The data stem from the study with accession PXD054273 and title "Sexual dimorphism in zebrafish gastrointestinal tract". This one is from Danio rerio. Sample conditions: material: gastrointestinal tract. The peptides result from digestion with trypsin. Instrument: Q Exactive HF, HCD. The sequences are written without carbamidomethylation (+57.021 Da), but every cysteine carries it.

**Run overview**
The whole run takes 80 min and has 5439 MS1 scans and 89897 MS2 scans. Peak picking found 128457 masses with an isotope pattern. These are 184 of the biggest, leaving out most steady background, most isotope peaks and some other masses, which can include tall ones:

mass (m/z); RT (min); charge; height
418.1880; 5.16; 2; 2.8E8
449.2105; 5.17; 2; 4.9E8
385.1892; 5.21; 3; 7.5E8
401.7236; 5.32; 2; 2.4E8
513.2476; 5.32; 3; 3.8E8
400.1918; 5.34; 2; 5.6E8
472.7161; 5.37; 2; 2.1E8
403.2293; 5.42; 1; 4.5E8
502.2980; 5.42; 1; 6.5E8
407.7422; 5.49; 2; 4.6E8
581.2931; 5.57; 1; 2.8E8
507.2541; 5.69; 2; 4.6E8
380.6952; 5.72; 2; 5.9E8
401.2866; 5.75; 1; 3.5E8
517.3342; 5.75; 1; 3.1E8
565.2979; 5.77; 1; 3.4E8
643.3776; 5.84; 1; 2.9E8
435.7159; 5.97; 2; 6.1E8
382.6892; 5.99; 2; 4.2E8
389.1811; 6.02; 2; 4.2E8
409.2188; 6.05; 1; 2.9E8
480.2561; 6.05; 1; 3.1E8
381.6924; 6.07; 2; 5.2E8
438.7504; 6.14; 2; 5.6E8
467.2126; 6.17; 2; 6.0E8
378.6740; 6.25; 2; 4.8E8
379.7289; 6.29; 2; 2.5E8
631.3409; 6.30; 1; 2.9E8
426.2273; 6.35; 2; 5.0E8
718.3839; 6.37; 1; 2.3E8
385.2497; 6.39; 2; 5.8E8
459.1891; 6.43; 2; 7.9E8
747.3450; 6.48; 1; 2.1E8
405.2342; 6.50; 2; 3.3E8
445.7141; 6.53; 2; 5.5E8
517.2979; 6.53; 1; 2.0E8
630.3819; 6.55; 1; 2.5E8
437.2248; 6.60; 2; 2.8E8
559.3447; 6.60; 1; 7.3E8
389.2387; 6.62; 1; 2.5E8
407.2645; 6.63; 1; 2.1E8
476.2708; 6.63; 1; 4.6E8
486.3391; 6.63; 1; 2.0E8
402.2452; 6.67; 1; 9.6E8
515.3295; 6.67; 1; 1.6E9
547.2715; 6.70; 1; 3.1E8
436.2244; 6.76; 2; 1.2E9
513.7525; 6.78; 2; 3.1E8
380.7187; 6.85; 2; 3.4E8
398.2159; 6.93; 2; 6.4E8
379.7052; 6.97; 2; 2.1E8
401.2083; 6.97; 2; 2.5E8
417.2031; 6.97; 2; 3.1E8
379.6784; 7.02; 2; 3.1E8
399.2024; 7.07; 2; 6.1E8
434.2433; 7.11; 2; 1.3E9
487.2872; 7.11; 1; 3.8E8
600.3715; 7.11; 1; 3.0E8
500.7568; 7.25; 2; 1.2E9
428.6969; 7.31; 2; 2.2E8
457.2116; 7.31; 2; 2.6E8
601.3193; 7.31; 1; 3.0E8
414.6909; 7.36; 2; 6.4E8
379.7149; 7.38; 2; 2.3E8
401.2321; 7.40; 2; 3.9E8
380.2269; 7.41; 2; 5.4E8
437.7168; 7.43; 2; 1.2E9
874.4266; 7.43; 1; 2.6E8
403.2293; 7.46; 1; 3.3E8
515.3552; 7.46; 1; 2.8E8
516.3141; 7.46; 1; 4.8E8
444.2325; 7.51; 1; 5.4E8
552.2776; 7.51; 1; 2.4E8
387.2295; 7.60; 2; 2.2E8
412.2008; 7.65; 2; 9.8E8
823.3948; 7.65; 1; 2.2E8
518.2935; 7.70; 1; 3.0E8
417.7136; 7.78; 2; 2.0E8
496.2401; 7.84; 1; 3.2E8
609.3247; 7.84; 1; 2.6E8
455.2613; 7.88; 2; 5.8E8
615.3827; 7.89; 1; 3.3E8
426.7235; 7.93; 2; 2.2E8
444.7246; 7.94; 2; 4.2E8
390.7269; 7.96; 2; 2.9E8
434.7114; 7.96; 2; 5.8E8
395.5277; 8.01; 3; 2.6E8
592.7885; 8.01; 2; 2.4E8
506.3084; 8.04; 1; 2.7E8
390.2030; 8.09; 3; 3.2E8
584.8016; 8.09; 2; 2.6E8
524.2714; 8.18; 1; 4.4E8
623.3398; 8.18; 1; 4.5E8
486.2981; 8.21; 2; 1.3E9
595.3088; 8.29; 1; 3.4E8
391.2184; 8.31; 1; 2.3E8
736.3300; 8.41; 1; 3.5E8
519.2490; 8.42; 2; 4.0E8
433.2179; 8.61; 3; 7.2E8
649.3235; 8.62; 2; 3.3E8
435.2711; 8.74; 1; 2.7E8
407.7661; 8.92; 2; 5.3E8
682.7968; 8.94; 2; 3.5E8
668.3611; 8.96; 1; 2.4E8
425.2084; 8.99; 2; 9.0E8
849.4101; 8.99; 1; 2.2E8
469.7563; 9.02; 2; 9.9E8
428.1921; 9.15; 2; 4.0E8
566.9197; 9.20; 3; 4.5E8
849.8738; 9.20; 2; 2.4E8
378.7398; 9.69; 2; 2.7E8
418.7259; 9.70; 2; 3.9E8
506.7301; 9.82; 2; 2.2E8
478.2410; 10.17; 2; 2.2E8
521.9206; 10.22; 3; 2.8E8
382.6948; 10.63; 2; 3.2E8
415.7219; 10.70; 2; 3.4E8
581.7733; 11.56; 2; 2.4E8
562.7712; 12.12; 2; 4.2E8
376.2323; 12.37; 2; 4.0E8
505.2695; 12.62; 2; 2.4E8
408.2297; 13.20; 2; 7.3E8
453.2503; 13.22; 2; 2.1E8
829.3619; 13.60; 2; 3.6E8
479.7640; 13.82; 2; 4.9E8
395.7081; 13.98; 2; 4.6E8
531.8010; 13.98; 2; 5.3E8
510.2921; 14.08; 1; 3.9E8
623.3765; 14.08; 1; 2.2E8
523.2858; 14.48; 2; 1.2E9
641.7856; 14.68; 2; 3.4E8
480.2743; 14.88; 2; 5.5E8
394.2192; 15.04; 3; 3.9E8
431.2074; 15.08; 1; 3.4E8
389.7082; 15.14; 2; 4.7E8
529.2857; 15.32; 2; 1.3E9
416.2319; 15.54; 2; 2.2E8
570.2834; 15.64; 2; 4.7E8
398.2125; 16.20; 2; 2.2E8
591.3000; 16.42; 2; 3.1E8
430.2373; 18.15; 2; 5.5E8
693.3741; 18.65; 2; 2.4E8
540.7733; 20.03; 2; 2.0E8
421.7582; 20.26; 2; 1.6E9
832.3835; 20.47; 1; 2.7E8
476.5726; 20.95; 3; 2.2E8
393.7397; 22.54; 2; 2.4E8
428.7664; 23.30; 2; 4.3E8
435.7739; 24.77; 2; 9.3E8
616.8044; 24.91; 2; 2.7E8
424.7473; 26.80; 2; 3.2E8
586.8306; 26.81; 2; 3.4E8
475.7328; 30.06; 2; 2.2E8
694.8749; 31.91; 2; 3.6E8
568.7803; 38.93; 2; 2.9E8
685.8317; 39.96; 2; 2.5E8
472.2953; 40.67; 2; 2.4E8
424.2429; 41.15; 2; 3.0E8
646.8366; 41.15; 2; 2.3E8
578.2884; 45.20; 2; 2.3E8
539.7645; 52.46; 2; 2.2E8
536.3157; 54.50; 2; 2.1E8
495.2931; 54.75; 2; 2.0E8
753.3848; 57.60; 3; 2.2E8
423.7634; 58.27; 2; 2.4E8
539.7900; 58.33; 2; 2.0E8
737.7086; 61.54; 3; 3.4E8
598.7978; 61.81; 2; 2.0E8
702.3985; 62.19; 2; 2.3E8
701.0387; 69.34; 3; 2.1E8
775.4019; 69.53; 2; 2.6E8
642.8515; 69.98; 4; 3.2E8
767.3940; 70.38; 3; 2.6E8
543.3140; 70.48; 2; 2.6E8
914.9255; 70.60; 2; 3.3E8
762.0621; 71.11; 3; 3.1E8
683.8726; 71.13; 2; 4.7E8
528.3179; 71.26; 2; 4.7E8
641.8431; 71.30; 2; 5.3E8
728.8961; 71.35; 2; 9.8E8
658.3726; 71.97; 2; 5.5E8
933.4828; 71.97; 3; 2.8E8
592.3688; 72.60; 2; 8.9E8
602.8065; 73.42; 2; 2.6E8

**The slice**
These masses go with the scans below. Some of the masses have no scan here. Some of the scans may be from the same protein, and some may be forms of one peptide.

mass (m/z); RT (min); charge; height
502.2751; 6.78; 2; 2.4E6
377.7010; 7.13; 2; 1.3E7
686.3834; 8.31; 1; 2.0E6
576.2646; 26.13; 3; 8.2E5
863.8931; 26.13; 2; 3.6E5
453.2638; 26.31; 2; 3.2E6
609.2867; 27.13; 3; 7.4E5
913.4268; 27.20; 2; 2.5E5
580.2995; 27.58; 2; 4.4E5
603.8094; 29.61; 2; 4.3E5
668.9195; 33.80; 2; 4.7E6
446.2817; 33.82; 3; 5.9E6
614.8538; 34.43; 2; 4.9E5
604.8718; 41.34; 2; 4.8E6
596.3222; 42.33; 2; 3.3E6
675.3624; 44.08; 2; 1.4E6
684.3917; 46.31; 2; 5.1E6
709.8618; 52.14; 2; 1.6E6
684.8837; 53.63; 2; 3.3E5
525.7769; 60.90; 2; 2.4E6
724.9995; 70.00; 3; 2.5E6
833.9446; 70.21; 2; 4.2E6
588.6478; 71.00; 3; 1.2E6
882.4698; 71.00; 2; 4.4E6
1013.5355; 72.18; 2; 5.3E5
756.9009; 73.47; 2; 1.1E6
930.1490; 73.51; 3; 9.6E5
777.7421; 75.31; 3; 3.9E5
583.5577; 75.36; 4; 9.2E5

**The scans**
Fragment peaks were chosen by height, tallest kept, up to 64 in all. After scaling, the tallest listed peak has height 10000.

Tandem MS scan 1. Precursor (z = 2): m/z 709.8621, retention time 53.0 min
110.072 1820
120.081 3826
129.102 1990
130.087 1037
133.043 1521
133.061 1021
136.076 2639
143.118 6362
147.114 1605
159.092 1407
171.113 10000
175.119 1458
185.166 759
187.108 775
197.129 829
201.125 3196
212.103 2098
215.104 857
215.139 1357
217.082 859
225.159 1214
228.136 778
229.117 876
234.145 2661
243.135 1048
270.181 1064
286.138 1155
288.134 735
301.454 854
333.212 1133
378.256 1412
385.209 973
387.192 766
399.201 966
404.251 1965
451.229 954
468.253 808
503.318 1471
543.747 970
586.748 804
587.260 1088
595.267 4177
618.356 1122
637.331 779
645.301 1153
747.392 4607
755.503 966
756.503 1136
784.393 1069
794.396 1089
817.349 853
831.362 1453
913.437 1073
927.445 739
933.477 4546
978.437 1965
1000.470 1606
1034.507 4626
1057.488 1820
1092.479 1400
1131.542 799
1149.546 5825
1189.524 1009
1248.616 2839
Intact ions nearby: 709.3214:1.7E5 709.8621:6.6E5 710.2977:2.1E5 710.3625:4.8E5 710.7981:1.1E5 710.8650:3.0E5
Ranked matches: {"VAVDTWEDVAVSK": "99%"}
Annotated peaks:
ion	m/z
y1	147.114
y2	234.145
y3	333.212
y4	404.251
y5	503.318
y6	618.356
y7	747.392
y8	933.477
y9	1034.507
y10	1149.546
y11	1248.616
b2	171.113
b3	270.181
b4	385.209
y1-H2O	129.102
y1-NH3	130.087
y10-H2O	1131.542
b5-H2O	468.253
a2	143.118
internal VS	187.108
internal VD	215.104
internal DT	217.082
internal AVD	286.138
internal TW	288.134
imm W	159.092

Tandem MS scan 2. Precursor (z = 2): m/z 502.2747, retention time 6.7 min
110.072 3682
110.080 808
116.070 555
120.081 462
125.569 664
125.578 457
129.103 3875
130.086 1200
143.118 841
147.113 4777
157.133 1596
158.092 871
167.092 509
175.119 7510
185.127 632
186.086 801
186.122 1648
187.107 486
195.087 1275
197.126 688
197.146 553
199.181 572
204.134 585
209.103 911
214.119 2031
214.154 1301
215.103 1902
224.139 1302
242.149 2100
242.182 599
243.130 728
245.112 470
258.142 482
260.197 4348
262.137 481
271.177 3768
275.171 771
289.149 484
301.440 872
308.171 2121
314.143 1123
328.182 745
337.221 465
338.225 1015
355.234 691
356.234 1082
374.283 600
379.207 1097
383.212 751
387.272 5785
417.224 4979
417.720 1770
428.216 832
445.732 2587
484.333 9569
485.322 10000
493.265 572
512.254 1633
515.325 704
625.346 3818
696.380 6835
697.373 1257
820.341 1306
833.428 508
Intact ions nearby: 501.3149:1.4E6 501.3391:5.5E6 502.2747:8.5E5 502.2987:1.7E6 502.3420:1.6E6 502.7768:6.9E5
Ranked matches: {"IGHAIEHAR": "99%"}
Annotated peaks:
ion	m/z
y1	175.119
y3	383.212
y4	512.254
y5	625.346
y6	696.380
y7	833.428
y7(2+)	417.224
y8(2+)	445.732
b3	308.171
b4	379.207
y1-NH3	158.092
a2	143.118
p-H2O(2+)	493.265
imm H	110.072

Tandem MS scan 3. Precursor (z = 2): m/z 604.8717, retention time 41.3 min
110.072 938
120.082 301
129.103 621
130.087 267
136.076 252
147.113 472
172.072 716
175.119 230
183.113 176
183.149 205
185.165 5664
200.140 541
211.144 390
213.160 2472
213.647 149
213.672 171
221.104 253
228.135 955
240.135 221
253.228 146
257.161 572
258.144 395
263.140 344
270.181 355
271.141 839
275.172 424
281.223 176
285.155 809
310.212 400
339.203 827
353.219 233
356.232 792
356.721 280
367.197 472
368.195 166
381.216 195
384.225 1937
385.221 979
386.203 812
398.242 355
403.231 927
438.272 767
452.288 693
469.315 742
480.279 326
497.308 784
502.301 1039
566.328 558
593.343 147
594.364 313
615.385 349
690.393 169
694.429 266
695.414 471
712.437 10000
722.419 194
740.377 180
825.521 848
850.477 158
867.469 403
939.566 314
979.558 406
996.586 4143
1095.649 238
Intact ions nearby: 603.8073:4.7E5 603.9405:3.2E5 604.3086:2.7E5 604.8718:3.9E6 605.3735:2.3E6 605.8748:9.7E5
Ranked matches: {"LVGNIPLVQQK": "99%"}
Annotated peaks:
ion	m/z
y1	147.113
y2	275.172
y3	403.231
y4	502.301
y5	615.385
y6	712.437
y6(2+)	356.721
y7	825.521
y8	939.566
y9	996.586
y10	1095.649
b2	213.160
b3	270.181
b4	384.225
b5	497.308
b6	594.364
y1-H2O	129.103
y1-NH3	130.087
y2-H2O	257.161
y2-NH3	258.144
y3-H2O	385.221
y3-NH3	386.203
y6-NH3	695.414
y9-NH3	979.558
b4-NH3	367.197
b5-NH3	480.279
a2	185.165
a4	356.232
a5	469.315
internal GN	172.072
internal IP-CO	183.149
internal NI-CO	200.140
internal IP	211.144
internal NI	228.135
internal VGN	271.141
internal GNI	285.155
internal PLV	310.212
internal NIPL	438.272
internal PLVQQ	566.328

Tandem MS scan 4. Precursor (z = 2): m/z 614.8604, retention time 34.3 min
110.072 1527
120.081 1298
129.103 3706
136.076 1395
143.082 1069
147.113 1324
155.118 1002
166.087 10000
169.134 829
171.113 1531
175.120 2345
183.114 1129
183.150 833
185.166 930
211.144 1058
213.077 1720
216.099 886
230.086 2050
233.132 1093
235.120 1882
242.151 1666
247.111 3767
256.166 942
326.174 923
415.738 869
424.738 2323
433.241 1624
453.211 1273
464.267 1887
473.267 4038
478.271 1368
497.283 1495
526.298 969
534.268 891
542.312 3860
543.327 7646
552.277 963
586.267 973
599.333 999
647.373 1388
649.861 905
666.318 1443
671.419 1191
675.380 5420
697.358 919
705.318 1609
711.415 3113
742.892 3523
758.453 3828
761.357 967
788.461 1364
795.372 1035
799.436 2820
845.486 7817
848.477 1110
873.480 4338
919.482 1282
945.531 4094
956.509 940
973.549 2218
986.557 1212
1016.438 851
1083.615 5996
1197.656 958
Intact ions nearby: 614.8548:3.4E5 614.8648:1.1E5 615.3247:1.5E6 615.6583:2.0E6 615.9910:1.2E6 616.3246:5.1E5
Ranked matches: {"AALQGISQSVVR": "90%"}
Annotated peaks:
ion	m/z
y1	175.120
y6	675.380
y7	788.461
y8	845.486
y9	973.549
b2	143.082
b3	256.166
y9-H2O(2+)	478.271

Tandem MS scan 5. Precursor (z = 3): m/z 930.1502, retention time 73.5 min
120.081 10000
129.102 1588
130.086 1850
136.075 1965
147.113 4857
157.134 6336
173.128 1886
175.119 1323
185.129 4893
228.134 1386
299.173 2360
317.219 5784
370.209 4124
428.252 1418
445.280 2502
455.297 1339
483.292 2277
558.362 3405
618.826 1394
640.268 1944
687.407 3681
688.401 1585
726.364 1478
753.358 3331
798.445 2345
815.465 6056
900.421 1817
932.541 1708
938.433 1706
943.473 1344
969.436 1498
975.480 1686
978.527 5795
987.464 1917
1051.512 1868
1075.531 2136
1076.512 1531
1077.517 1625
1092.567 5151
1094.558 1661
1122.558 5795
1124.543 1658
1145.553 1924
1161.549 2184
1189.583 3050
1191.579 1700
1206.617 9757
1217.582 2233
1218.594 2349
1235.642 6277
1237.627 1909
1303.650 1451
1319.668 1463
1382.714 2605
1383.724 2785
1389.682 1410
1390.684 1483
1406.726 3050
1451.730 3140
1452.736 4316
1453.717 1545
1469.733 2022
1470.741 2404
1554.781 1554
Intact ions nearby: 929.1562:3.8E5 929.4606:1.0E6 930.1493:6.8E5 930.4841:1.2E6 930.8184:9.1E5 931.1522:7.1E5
Ranked matches: {"AIANIPHEEFLFSINNYQELQGLK": "99%"}
Annotated peaks:
ion	m/z
y1	147.113
y3	317.219
y4	445.280
y5	558.362
y6	687.407
y7	815.465
y8	978.527
y9	1092.567
y10	1206.617
y12	1406.726
b2	185.129
b4	370.209
b5	483.292
b9	975.480
b10	1122.558
b11	1235.642
b12	1382.714
b13	1469.733
b18(2+)	1051.512
y1-H2O	129.102
y1-NH3	130.086
y4-NH3	428.252
y7-NH3	798.445
y9-NH3	1075.531
y10-NH3	1189.583
b13-H2O	1451.730
b13-NH3	1452.736
b13-H2O(2+)	726.364
a2	157.134
a5	455.297
a10	1094.558
internal NI	228.134
internal IAN	299.173
internal PHEEFL	753.358
imm F	120.081
imm Y	136.075
b12 M+1	1383.724
b13 M+1	1470.741

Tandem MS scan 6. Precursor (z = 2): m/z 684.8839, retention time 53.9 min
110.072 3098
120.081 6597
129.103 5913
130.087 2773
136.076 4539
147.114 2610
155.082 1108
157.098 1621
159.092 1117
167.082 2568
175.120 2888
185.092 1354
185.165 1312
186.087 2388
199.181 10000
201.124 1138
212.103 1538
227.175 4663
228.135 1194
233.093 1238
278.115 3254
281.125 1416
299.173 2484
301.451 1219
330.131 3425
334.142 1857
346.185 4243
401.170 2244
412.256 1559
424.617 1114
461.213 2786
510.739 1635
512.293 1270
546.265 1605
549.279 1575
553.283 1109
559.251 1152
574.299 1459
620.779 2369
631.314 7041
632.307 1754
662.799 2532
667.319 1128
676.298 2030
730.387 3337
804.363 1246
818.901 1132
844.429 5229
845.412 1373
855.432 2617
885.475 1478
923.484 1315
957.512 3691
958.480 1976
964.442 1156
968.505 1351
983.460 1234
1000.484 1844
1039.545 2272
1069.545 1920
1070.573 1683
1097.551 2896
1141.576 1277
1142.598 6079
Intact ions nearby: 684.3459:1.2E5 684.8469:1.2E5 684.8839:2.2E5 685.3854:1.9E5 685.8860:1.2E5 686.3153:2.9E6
Ranked matches: {"LIGQLNVGIN(deam)GNR": "98%"}
Annotated peaks:
ion	m/z
y1	175.120
y3	346.185
y4	461.213
y5	574.299
y6	631.314
y7	730.387
y8	844.429
y9	957.512
y11	1142.598
b2	227.175
b4	412.256
a2	199.181
internal IGQ	299.173

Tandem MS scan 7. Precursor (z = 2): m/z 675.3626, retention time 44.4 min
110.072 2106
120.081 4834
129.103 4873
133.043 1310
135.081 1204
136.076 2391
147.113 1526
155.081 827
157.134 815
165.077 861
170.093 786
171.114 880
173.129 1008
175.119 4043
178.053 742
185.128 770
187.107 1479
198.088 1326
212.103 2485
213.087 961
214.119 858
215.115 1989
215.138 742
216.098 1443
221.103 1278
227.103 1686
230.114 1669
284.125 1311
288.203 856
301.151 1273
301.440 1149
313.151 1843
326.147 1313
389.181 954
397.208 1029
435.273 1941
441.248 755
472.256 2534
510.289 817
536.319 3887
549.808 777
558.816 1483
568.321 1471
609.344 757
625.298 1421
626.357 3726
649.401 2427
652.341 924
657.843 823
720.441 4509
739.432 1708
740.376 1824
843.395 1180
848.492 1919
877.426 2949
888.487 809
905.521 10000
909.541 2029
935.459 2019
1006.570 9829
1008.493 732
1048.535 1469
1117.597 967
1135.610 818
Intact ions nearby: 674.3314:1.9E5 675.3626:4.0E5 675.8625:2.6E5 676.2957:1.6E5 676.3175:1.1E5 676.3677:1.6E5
Ranked matches: {"GGTQTGQALTFIR": "99%"}
Annotated peaks:
ion	m/z
y1	175.119
y2	288.203
y3	435.273
y4	536.319
y5	649.401
y6	720.441
y7	848.492
y8	905.521
y9	1006.570
b3	216.098
y8-NH3	888.487
y10-NH3	1117.597
y10-H2O(2+)	558.816
b3-H2O	198.088
b4-H2O	326.147
internal AL-CO	157.134
internal AL	185.128
internal TQ-H2O	212.103
internal LT	215.138
internal TQ	230.114
imm F	120.081

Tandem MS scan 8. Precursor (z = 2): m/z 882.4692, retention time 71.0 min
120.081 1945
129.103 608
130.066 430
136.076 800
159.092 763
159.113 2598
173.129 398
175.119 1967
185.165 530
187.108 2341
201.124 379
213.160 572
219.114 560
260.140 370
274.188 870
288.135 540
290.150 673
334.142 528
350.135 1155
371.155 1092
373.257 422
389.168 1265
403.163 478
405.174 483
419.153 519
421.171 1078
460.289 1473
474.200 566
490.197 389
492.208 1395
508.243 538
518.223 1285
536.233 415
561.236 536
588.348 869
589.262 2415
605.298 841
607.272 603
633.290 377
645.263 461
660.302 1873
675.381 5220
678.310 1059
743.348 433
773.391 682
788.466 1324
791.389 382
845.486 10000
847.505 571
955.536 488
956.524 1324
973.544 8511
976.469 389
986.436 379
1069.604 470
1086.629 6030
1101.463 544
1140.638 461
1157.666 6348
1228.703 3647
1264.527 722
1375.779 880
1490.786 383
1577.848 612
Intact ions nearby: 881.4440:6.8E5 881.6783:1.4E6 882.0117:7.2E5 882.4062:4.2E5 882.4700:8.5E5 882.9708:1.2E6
Compared with scan 4, this peptide measures about 535.22 Da heavier. The peaks in common include scan 4's y1, y6, y7, y8 and y9. Shifted by that mass: scan 4's b2 to 678.310 (b7 here), b3 to 791.389 (b8 here).
Ranked matches: {"SVSDFAALQGISQSVVR": "99%"}
Annotated peaks:
ion	m/z
y1	175.119
y2	274.188
y3	373.257
y4	460.289
y5	588.348
y6	675.381
y7	788.466
y8	845.486
y9	973.544
y10	1086.629
y11	1157.666
y12	1228.703
y13	1375.779
b2	187.108
b4	389.168
b5	536.233
b6	607.272
b7	678.310
b8	791.389
b10	976.469
y9-H2O	955.536
y9-NH3	956.524
y10-NH3	1069.604
y11-NH3	1140.638
b4-H2O	371.155
b5-H2O	518.223
b6-H2O	589.262
b7-H2O	660.302
b8-H2O	773.391
a2	159.113
a5	508.243
internal IS-CO	173.129
internal IS	201.124
internal FA	219.114
internal FAA	290.150
internal DFA	334.142
internal SDF	350.135
internal SDFA	421.171
imm F	120.081

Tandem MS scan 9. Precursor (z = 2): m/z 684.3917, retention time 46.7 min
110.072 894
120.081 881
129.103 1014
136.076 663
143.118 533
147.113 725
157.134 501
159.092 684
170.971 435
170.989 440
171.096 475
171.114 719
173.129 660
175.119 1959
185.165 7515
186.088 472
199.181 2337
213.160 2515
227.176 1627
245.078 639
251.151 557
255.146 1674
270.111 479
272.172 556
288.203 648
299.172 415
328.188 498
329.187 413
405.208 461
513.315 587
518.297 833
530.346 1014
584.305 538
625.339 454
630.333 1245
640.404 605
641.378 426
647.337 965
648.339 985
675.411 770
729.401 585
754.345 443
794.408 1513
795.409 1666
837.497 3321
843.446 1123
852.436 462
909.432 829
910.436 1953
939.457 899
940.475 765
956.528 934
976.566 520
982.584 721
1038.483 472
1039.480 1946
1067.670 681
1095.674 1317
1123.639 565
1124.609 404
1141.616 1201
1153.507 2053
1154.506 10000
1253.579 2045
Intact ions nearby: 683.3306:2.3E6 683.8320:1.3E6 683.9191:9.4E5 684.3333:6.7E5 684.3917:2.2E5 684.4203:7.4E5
Against scan 6, the neutral mass is about 0.98 Da lighter. Recurring here: scan 6's b2 and y1. Moved by the same mass: that scan's y6 to 630.333, y7 to 729.401, y8 to 843.446, y9 to 956.528, y11 to 1141.616.
Ranked matches: {"LIGQLNVGINGNR": "90%"}
Annotated peaks:
ion	m/z
y1	175.119
y6	630.333
y7	729.401
y8	843.446
y9	956.528
y11	1141.616
b2	227.176
a2	199.181
Probably co-isolated: IVDEDFELTER/2 at m/z 683.33, with b2 213.160, b3 328.188, y3 405.208, y4 518.297, y5 647.337, y6 794.408, y7 909.432, y8 1038.483, y9 1153.507

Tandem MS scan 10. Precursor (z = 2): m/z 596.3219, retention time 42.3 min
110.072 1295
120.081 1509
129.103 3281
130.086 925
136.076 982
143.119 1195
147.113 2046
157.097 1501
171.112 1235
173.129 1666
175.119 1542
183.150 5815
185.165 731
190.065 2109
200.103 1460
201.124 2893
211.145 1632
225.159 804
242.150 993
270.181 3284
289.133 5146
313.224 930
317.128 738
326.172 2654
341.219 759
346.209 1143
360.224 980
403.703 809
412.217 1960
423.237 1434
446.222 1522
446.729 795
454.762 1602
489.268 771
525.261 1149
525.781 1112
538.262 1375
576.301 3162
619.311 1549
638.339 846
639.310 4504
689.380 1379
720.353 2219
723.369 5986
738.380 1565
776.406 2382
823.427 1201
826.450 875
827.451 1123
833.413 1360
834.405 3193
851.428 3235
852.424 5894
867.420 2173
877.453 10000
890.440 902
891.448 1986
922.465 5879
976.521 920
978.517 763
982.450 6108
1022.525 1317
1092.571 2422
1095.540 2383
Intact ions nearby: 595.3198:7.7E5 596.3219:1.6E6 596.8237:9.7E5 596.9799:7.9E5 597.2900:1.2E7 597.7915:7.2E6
Ranked matches: {"VGLAQFSENVK": "99%"}
Annotated peaks:
ion	m/z
y1	147.113
y3	360.224
y4	489.268
y5	576.301
y6	723.369
y7	851.428
y8	922.465
y10	1092.571
b2	157.097
b3	270.181
b4	341.219
y1-NH3	130.086
y7-H2O	833.413
y7-NH3	834.405
a2	129.103
a4	313.224
internal GLA	242.150
imm F	120.081

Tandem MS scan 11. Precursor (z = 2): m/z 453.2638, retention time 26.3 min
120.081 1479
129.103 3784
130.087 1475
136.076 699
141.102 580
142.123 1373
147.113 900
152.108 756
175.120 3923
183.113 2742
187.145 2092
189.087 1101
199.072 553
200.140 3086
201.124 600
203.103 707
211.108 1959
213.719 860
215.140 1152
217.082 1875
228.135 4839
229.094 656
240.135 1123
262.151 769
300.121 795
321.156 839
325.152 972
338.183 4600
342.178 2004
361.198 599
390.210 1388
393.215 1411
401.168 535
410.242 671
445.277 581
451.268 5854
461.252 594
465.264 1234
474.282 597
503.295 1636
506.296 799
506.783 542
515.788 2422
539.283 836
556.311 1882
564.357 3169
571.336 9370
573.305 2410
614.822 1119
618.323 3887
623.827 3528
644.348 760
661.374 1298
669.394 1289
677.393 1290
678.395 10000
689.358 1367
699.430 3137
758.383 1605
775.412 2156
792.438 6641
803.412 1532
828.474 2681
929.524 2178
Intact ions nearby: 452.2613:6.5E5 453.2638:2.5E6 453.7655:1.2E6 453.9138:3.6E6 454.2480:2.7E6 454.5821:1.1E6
Ranked matches: {"LNNLIYR": "99%"}
Annotated peaks:
ion	m/z
y1	175.120
y2	338.183
y3	451.268
y4	564.357
y5	678.395
y6	792.438
b2	228.135
b3	342.178
y2-NH3	321.156
y5-NH3	661.374
y6-NH3	775.412
b2-NH3	211.108
b3-NH3	325.152
a2	200.140
internal NN	229.094
imm Y	136.076
Probably co-isolated: LTDTTEKPLWR/3 at m/z 453.91, with b2 215.140, y2 361.198, y3 474.282, y4 571.336, y5 699.430, y6 828.474, y7 929.524

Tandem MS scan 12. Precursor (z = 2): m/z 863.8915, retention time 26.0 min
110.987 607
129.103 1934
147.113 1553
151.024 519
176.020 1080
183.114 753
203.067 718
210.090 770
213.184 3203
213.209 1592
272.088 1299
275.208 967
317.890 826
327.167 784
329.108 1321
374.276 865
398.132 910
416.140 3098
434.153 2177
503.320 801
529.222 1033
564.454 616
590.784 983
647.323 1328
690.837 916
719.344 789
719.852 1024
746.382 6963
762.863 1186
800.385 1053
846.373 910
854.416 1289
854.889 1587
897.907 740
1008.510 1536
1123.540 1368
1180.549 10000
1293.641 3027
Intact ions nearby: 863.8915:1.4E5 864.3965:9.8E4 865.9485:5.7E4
Ranked matches: {"DSSGSIGDNDFEEVKK": "99%"}
Annotated peaks:
ion	m/z
y1	147.113
y2	275.208
y3	374.276
y4	503.320
y8	1008.510
y9	1123.540
y10	1180.549
y10(2+)	590.784
y11	1293.641
y11(2+)	647.323
y12(2+)	690.837
y13(2+)	719.344
y14(2+)	762.863
b2	203.067
b5	434.153
y1-H2O	129.103
b3-H2O	272.088
b4-H2O	329.108
b5-H2O	416.140
b6-H2O	529.222
p-H2O(2+)	854.889
y13(2+) M+1	719.852

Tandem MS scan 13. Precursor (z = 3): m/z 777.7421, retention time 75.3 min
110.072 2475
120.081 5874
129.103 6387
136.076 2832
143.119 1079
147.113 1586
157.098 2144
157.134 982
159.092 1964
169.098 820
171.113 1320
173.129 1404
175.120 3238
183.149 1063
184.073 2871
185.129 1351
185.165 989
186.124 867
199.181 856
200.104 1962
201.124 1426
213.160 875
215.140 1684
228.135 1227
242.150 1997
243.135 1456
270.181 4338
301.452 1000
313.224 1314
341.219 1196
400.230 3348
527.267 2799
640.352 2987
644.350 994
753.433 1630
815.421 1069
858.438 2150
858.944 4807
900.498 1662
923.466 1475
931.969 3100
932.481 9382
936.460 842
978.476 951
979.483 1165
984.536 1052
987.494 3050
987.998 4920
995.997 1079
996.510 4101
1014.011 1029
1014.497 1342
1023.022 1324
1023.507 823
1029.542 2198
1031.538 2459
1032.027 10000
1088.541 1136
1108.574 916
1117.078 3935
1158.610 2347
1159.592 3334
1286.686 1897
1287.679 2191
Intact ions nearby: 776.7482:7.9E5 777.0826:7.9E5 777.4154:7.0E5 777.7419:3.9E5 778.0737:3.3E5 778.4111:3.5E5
Compared with scan 10, the neutral mass is about 1139.58 Da heavier. Recurring here: that scan's b2, b3 and b4. Moved by the same mass: that scan's y1 to 1286.686 (y10 here).
Ranked matches: {"VGLAQFSENVKEEFLLNTHR": "99%"}
Annotated peaks:
ion	m/z
y1	175.120
y4	527.267
y5	640.352
y6	753.433
y7	900.498
y8	1029.542
y9	1158.610
y10	1286.686
y14(2+)	858.438
y15(2+)	931.969
y16(2+)	995.997
y17(2+)	1031.538
b2	157.098
b3	270.181
b4	341.219
y15-NH3(2+)	923.466
y16-NH3(2+)	987.494
y17-NH3(2+)	1023.022
a2	129.103
a4	313.224
internal GLA	242.150
imm H	110.072
imm F	120.081
y16-NH3(2+) M+1	987.998
y10 M+1	1287.679

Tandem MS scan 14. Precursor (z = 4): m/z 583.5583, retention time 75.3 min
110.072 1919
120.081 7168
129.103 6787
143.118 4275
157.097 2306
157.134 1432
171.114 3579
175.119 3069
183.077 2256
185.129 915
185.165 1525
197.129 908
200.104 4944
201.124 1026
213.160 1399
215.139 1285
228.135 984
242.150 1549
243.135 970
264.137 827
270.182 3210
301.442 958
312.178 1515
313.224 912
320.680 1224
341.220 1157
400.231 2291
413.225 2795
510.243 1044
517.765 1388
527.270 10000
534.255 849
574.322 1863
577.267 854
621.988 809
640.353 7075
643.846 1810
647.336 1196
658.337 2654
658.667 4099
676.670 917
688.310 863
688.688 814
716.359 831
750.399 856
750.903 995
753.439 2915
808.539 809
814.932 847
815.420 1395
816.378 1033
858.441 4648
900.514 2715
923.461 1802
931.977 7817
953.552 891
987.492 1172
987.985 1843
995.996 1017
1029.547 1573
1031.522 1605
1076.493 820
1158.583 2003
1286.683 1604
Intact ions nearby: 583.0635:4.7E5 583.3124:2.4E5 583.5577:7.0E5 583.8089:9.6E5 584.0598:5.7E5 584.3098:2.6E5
The same neutral mass as scan 13, in a different charge state and at about the same time. Shared peaks include scan 13's y6, y7, y8, y10, y14(2+), y15(2+), y16(2+) and y17(2+).
Ranked matches: {"VGLAQFSENVKEEFLLNTHR": "99%"}
Annotated peaks:
ion	m/z
y1	175.119
y2	312.178
y3	413.225
y4	527.270
y4(2+)	264.137
y5	640.353
y5(2+)	320.680
y6	753.439
y7	900.514
y8	1029.547
y9	1158.583
y10	1286.683
y10(2+)	643.846
y12(2+)	750.399
y13(2+)	814.932
y14(2+)	858.441
y15(2+)	931.977
y16(2+)	995.996
y17(2+)	1031.522
b2	157.097
b3	270.182
b4	341.220
b13(2+)	716.359
y4-NH3	510.243
y15-NH3(2+)	923.461
y16-NH3(2+)	987.492
a2	129.103
a4	313.224
internal GL-CO	143.118
internal LA-CO	157.134
internal GL	171.114
internal LA	185.129
internal AQ	200.104
internal LN	228.135
internal GLA	242.150
internal KEEF	534.255
imm H	110.072
imm F	120.081
y12(2+) M+1	750.903
y16-NH3(2+) M+1	987.985

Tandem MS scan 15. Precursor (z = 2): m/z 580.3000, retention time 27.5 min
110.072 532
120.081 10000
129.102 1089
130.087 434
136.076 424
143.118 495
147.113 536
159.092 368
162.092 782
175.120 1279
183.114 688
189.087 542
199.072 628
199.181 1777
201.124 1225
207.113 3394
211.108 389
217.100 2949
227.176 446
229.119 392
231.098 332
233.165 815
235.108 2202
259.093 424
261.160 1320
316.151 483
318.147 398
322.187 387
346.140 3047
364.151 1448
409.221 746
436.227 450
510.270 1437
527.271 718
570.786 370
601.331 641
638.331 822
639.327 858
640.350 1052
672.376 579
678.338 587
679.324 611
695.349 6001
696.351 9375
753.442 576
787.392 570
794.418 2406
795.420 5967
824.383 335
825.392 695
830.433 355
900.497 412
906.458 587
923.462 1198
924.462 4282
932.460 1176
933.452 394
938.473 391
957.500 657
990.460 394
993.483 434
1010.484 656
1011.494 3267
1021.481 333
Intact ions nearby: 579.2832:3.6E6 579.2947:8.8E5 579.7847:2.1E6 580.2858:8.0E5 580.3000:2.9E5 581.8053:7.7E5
Ranked matches: {"EEFLLNTHR picked at isotope +1": "60%", "something else": "40%"}
Annotated peaks:
ion	m/z
y1	175.120
y4	527.271
y5	640.350
y6	753.442
y7	900.497
b2	259.093
a2	231.098
p-H2O(2+)	570.786
imm H	110.072
imm F	120.081

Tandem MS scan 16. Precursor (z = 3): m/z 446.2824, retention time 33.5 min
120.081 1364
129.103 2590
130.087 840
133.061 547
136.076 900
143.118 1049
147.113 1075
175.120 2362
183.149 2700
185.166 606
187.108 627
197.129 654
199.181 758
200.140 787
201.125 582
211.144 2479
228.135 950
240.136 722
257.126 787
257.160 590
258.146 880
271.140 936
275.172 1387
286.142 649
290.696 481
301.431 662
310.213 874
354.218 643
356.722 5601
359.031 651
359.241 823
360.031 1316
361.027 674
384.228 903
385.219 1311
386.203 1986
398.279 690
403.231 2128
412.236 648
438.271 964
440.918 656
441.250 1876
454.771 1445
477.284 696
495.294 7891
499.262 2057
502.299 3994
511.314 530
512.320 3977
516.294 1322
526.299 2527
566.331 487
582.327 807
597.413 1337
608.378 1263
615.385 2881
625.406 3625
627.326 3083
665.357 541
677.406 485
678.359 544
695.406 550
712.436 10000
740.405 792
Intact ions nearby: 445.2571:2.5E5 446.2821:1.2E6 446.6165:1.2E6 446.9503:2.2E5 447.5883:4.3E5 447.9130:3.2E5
Against scan 3, the neutral mass is about 128.10 Da heavier. The peaks in common include scan 3's y1, y2, y3, y4, y5, y6 and y6(2+). Shifted by that mass: scan 3's b3 to 398.279 (b4 here), b4 to 512.320 (b5 here), b5 to 625.406 (b6 here).
Ranked matches: {"KLVGNIPLVQQK": "99%"}
Annotated peaks:
ion	m/z
y1	147.113
y2	275.172
y3	403.231
y4	502.299
y5	615.385
y6	712.436
y6(2+)	356.722
b4	398.279
b5	512.320
b6	625.406
y1-H2O	129.103
y1-NH3	130.087
y2-H2O	257.160
y2-NH3	258.146
y3-H2O	385.219
y3-NH3	386.203
y6-NH3	695.406
b5-NH3	495.294
b6-NH3	608.378
a6	597.413
internal IP-CO	183.149
internal NI-CO	200.140
internal IP	211.144
internal NI	228.135
internal QQ	257.126
internal VGN	271.140
internal PLV	310.213
internal LVGN	384.228
internal NIPL	438.271
internal PLVQQ	566.331

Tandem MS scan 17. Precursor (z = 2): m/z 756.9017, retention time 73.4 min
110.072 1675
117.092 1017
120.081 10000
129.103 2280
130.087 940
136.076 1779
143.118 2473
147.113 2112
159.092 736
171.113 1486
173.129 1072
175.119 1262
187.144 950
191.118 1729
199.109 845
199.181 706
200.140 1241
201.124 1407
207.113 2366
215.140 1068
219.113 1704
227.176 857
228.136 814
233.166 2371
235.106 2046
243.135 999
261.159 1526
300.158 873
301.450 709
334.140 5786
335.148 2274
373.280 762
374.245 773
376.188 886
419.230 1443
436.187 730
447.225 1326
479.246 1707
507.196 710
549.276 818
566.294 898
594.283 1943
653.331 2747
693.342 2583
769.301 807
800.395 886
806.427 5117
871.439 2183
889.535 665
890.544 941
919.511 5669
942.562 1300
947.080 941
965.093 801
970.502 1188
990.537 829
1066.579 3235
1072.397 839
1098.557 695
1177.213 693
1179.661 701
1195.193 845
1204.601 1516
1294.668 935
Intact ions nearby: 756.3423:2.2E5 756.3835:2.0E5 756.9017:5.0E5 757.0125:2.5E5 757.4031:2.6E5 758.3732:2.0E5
Ranked matches: {"FADLFILVDSSASK": "99%"}
Annotated peaks:
ion	m/z
y1	147.113
y5	479.246
y7	693.342
y8	806.427
y10	1066.579
y11	1179.661
b2	219.113
b3	334.140
b4	447.225
y1-H2O	129.103
y1-NH3	130.087
a2	191.118
a4	419.230
internal IL-CO	199.181
internal IL	227.176
internal LF-CO	233.166
internal LF	261.159
internal LFI	374.245
internal DLF	376.188
imm F	120.081

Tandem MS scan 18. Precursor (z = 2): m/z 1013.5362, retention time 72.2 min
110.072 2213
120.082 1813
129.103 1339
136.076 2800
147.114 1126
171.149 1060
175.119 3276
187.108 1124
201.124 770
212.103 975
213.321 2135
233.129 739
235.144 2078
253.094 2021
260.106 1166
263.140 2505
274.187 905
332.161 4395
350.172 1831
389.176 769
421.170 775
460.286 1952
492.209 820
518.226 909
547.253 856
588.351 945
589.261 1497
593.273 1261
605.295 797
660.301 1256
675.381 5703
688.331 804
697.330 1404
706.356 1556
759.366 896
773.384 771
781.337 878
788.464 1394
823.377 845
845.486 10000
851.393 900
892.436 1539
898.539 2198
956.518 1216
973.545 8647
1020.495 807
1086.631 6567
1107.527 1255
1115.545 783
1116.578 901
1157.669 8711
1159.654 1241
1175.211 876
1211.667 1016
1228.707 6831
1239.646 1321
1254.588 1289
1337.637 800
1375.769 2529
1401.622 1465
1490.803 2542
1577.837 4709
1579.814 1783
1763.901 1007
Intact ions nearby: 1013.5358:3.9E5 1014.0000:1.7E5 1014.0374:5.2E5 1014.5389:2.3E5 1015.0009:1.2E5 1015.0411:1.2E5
Against scan 8, the neutral mass is about 262.13 Da heavier. Recurring here: that scan's y6, y7, y8, y9, y10, y11, y12 and y13.
Ranked matches: {"VYSVSDFAALQGISQSVVR": "99%"}
Annotated peaks:
ion	m/z
y1	175.119
y2	274.187
y4	460.286
y5	588.351
y6	675.381
y7	788.464
y8	845.486
y9	973.545
y10	1086.631
y11	1157.669
y12	1228.707
y13	1375.769
y14	1490.803
y15	1577.837
b2	263.140
b3	350.172
y9-NH3	956.518
y12-NH3	1211.667
b3-H2O	332.161
b8-H2O	851.393
a2	235.144
internal SV	187.108
internal IS	201.124
internal SDFA	421.170
imm F	120.082
imm Y	136.076

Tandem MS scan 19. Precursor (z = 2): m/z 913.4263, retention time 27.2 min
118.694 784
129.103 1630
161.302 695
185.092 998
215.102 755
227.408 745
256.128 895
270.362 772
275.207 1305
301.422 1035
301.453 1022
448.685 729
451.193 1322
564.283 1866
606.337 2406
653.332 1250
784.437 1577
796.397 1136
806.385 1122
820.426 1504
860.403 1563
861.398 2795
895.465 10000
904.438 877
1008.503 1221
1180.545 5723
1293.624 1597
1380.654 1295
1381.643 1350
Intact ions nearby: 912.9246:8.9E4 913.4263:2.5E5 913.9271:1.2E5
Relative to scan 12, the neutral mass is about 99.07 Da heavier. Recurring here: that scan's y2, y8, y10 and y11.
Ranked matches: {"VDSSGSIGDNDFEEVKK": "90%"}
Annotated peaks:
ion	m/z
y2	275.207
y8	1008.503
y10	1180.545
y11	1293.624
y12	1380.654
y15(2+)	806.385
b2	215.102
y1-H2O	129.103
p-H2O(2+)	904.438

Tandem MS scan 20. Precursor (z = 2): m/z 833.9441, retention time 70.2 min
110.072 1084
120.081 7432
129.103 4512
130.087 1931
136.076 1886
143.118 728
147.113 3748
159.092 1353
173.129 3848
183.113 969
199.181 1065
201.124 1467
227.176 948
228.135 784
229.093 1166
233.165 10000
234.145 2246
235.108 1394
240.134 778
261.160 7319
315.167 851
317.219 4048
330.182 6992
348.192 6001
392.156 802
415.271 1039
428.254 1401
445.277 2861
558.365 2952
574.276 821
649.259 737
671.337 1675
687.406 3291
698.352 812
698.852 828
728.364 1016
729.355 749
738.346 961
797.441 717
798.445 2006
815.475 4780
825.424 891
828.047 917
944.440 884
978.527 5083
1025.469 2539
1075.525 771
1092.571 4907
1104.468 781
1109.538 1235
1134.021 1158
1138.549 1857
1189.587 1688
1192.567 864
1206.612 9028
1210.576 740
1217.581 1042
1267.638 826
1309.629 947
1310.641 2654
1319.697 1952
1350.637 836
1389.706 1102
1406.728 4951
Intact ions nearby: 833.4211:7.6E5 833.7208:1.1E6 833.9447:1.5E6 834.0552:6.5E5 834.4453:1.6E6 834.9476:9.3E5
Relative to scan 5, the neutral mass is about 1121.56 Da lighter. The peaks in common include scan 5's y3, y4, y5, y6, y8, y9, y10 and y12. Shifted by that mass: scan 5's b12 to 261.160 (b2 here).
Ranked matches: {"LFSINNYQELQGLK": "99%"}
Annotated peaks:
ion	m/z
y1	147.113
y3	317.219
y4	445.277
y5	558.365
y6	687.406
y8	978.527
y9	1092.571
y10	1206.612
y11	1319.697
y12	1406.728
b2	261.160
b3	348.192
b9	1109.538
y1-H2O	129.103
y1-NH3	130.087
y4-NH3	428.254
y10-NH3	1189.587
b3-H2O	330.182
a2	233.165
p-NH3(2+)	825.424
internal SI-CO	173.129
internal SI-H2O	183.113
internal SI	201.124
internal IN	228.135
internal NN	229.093
internal FS	235.108
internal SIN	315.167
internal NNY	392.156
imm F	120.081
imm Y	136.076

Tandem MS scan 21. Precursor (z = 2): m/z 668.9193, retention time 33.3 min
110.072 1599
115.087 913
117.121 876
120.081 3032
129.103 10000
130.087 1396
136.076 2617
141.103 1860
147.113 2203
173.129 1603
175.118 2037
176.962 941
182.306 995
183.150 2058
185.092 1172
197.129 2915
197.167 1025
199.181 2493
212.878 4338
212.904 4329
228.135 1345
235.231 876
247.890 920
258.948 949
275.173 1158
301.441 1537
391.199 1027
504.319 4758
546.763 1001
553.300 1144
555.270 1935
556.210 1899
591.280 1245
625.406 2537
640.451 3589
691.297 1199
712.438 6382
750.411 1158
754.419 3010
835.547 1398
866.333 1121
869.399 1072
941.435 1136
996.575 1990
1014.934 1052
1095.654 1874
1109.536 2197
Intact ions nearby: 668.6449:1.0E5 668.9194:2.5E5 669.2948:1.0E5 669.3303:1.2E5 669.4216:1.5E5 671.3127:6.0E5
The same neutral mass as scan 16, at another charge and at about the same time. The peaks in common include scan 16's b6, y1, y2 and y6.
Ranked matches: {"KLVGNIPLVQQK": "99%"}
Annotated peaks:
ion	m/z
y1	147.113
y2	275.173
y6	712.438
y9	996.575
y10	1095.654
b6	625.406
b8	835.547
y1-H2O	129.103
y1-NH3	130.087

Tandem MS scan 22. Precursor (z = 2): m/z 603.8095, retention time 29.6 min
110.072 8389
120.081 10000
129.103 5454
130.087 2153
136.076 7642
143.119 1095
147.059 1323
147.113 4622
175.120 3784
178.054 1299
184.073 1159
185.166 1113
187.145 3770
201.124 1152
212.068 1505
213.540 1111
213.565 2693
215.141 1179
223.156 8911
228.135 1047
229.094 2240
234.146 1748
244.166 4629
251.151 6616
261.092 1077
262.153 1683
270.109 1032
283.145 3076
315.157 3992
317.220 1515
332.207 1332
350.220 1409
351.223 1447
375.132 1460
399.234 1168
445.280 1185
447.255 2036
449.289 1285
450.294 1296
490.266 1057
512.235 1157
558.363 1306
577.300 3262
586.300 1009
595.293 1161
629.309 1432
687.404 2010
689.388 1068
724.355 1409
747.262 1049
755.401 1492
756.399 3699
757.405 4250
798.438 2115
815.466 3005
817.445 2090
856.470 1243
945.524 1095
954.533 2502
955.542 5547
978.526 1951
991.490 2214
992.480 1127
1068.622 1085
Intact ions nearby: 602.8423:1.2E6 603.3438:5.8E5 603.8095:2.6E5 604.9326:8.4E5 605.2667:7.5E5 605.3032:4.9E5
Relative to scan 20, the neutral mass is about 460.27 Da lighter. The peaks in common include that scan's y1, y3, y4, y5, y6 and y8.
Ranked matches: {"NNYQELQGLK": "99%"}
Annotated peaks:
ion	m/z
y1	147.113
y3	317.220
y4	445.280
y5	558.363
y6	687.404
y7	815.466
y8	978.526
b2	229.094
y1-H2O	129.103
y1-NH3	130.087
y7-NH3	798.438
y7-H2O(2+)	399.234
b2-NH3	212.068
b3-NH3	375.132
p-NH3(2+)	595.293
imm Y	136.076

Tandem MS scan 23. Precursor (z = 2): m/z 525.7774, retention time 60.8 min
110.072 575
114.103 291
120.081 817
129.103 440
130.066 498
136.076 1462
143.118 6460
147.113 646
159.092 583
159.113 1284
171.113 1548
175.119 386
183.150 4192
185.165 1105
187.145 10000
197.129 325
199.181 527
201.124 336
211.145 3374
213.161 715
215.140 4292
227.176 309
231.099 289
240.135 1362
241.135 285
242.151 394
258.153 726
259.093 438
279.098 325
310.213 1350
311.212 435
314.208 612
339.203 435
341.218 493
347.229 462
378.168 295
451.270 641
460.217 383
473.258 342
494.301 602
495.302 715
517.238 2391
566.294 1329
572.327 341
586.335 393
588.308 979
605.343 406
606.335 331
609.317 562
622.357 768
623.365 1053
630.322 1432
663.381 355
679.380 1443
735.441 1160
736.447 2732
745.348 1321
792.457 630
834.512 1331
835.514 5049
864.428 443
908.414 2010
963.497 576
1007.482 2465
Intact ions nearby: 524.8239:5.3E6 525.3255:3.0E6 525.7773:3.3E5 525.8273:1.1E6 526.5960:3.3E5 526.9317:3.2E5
Ranked matches: {"EEILDYIR": "90%"}
Annotated peaks:
ion	m/z
y1	175.119
y3	451.270
y4	566.294
y5	679.380
y6	792.457
b2	259.093
b6-H2O	745.348
a2	231.099
imm Y	136.076
Probably co-isolated: TLVIQFTVK/2 at m/z 524.82, with y1 147.113, b2 215.140, b3 314.208, y3 347.229, y4 494.301, y5 622.357, y6 735.441, y7 834.512

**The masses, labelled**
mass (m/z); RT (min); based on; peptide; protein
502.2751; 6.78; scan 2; IGHAIEHAR; Collagen alpha-6(VI) chain isoform X1 (A0AC58H351)
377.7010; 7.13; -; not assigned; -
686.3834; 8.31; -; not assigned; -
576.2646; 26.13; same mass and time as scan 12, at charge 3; DSSGSIGDNDFEEVKK; Collagen alpha-6(VI) chain isoform X1 (A0AC58H351)
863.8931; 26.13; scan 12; DSSGSIGDNDFEEVKK; Collagen alpha-6(VI) chain isoform X1 (A0AC58H351)
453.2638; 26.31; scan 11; LNNLIYR; Collagen alpha-6(VI) chain isoform X1 (A0AC58H351)
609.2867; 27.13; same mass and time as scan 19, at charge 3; VDSSGSIGDNDFEEVKK; Collagen alpha-6(VI) chain isoform X1 (A0AC58H351)
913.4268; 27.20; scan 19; VDSSGSIGDNDFEEVKK; Collagen alpha-6(VI) chain isoform X1 (A0AC58H351)
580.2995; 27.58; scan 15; EEFLLNTHR picked at isotope +1 (uncertain); Collagen alpha-6(VI) chain isoform X1 (A0AC58H351), if the peptide is right
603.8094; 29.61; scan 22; NNYQELQGLK; Collagen alpha-6(VI) chain isoform X1 (A0AC58H351)
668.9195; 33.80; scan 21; KLVGNIPLVQQK; Collagen alpha-6(VI) chain isoform X1 (A0AC58H351)
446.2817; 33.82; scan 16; KLVGNIPLVQQK; Collagen alpha-6(VI) chain isoform X1 (A0AC58H351)
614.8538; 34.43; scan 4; AALQGISQSVVR; Collagen alpha-6(VI) chain isoform X1 (A0AC58H351)
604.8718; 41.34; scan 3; LVGNIPLVQQK; Collagen alpha-6(VI) chain isoform X1 (A0AC58H351)
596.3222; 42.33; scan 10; VGLAQFSENVK; Collagen alpha-6(VI) chain isoform X1 (A0AC58H351)
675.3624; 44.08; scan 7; GGTQTGQALTFIR; Collagen alpha-6(VI) chain isoform X1 (A0AC58H351)
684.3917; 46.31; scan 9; LIGQLNVGINGNR; Collagen alpha-6(VI) chain isoform X1 (A0AC58H351)
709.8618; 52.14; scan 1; VAVDTWEDVAVSK; Collagen alpha-6(VI) chain isoform X1 (A0AC58H351)
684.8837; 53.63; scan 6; LIGQLNVGIN(deam)GNR; Collagen alpha-6(VI) chain isoform X1 (A0AC58H351)
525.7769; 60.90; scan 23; EEILDYIR; Collagen alpha-6(VI) chain isoform X1 (A0AC58H351)
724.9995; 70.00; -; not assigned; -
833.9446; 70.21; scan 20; LFSINNYQELQGLK; Collagen alpha-6(VI) chain isoform X1 (A0AC58H351)
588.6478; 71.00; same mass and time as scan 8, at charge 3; SVSDFAALQGISQSVVR; Collagen alpha-6(VI) chain isoform X1 (A0AC58H351)
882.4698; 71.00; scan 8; SVSDFAALQGISQSVVR; Collagen alpha-6(VI) chain isoform X1 (A0AC58H351)
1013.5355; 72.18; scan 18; VYSVSDFAALQGISQSVVR; Collagen alpha-6(VI) chain isoform X1 (A0AC58H351)
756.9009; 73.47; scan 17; FADLFILVDSSASK; Collagen alpha-6(VI) chain isoform X1 (A0AC58H351)
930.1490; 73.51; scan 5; AIANIPHEEFLFSINNYQELQGLK; Collagen alpha-6(VI) chain isoform X1 (A0AC58H351)
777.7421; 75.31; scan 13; VGLAQFSENVKEEFLLNTHR; Collagen alpha-6(VI) chain isoform X1 (A0AC58H351)
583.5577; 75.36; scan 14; VGLAQFSENVKEEFLLNTHR; Collagen alpha-6(VI) chain isoform X1 (A0AC58H351)

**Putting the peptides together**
- Scans 1, 2, 3, 4, 5, 6, 7, 8, 9, 10, 11, 12, 13, 14, 16, 17, 18, 19, 20, 21, 22 and 23: 19 peptides of Collagen alpha-6(VI) chain isoform X1 (LOC100535278, A0AC58H351). These scans cover residues 101-108, 198-216, 244-260, 306-312, 314-326, 382-405, 427-440, 453-485, 507-515, 585-596 and 599-611 of its 2774 residues. Scan 15 may belong here too.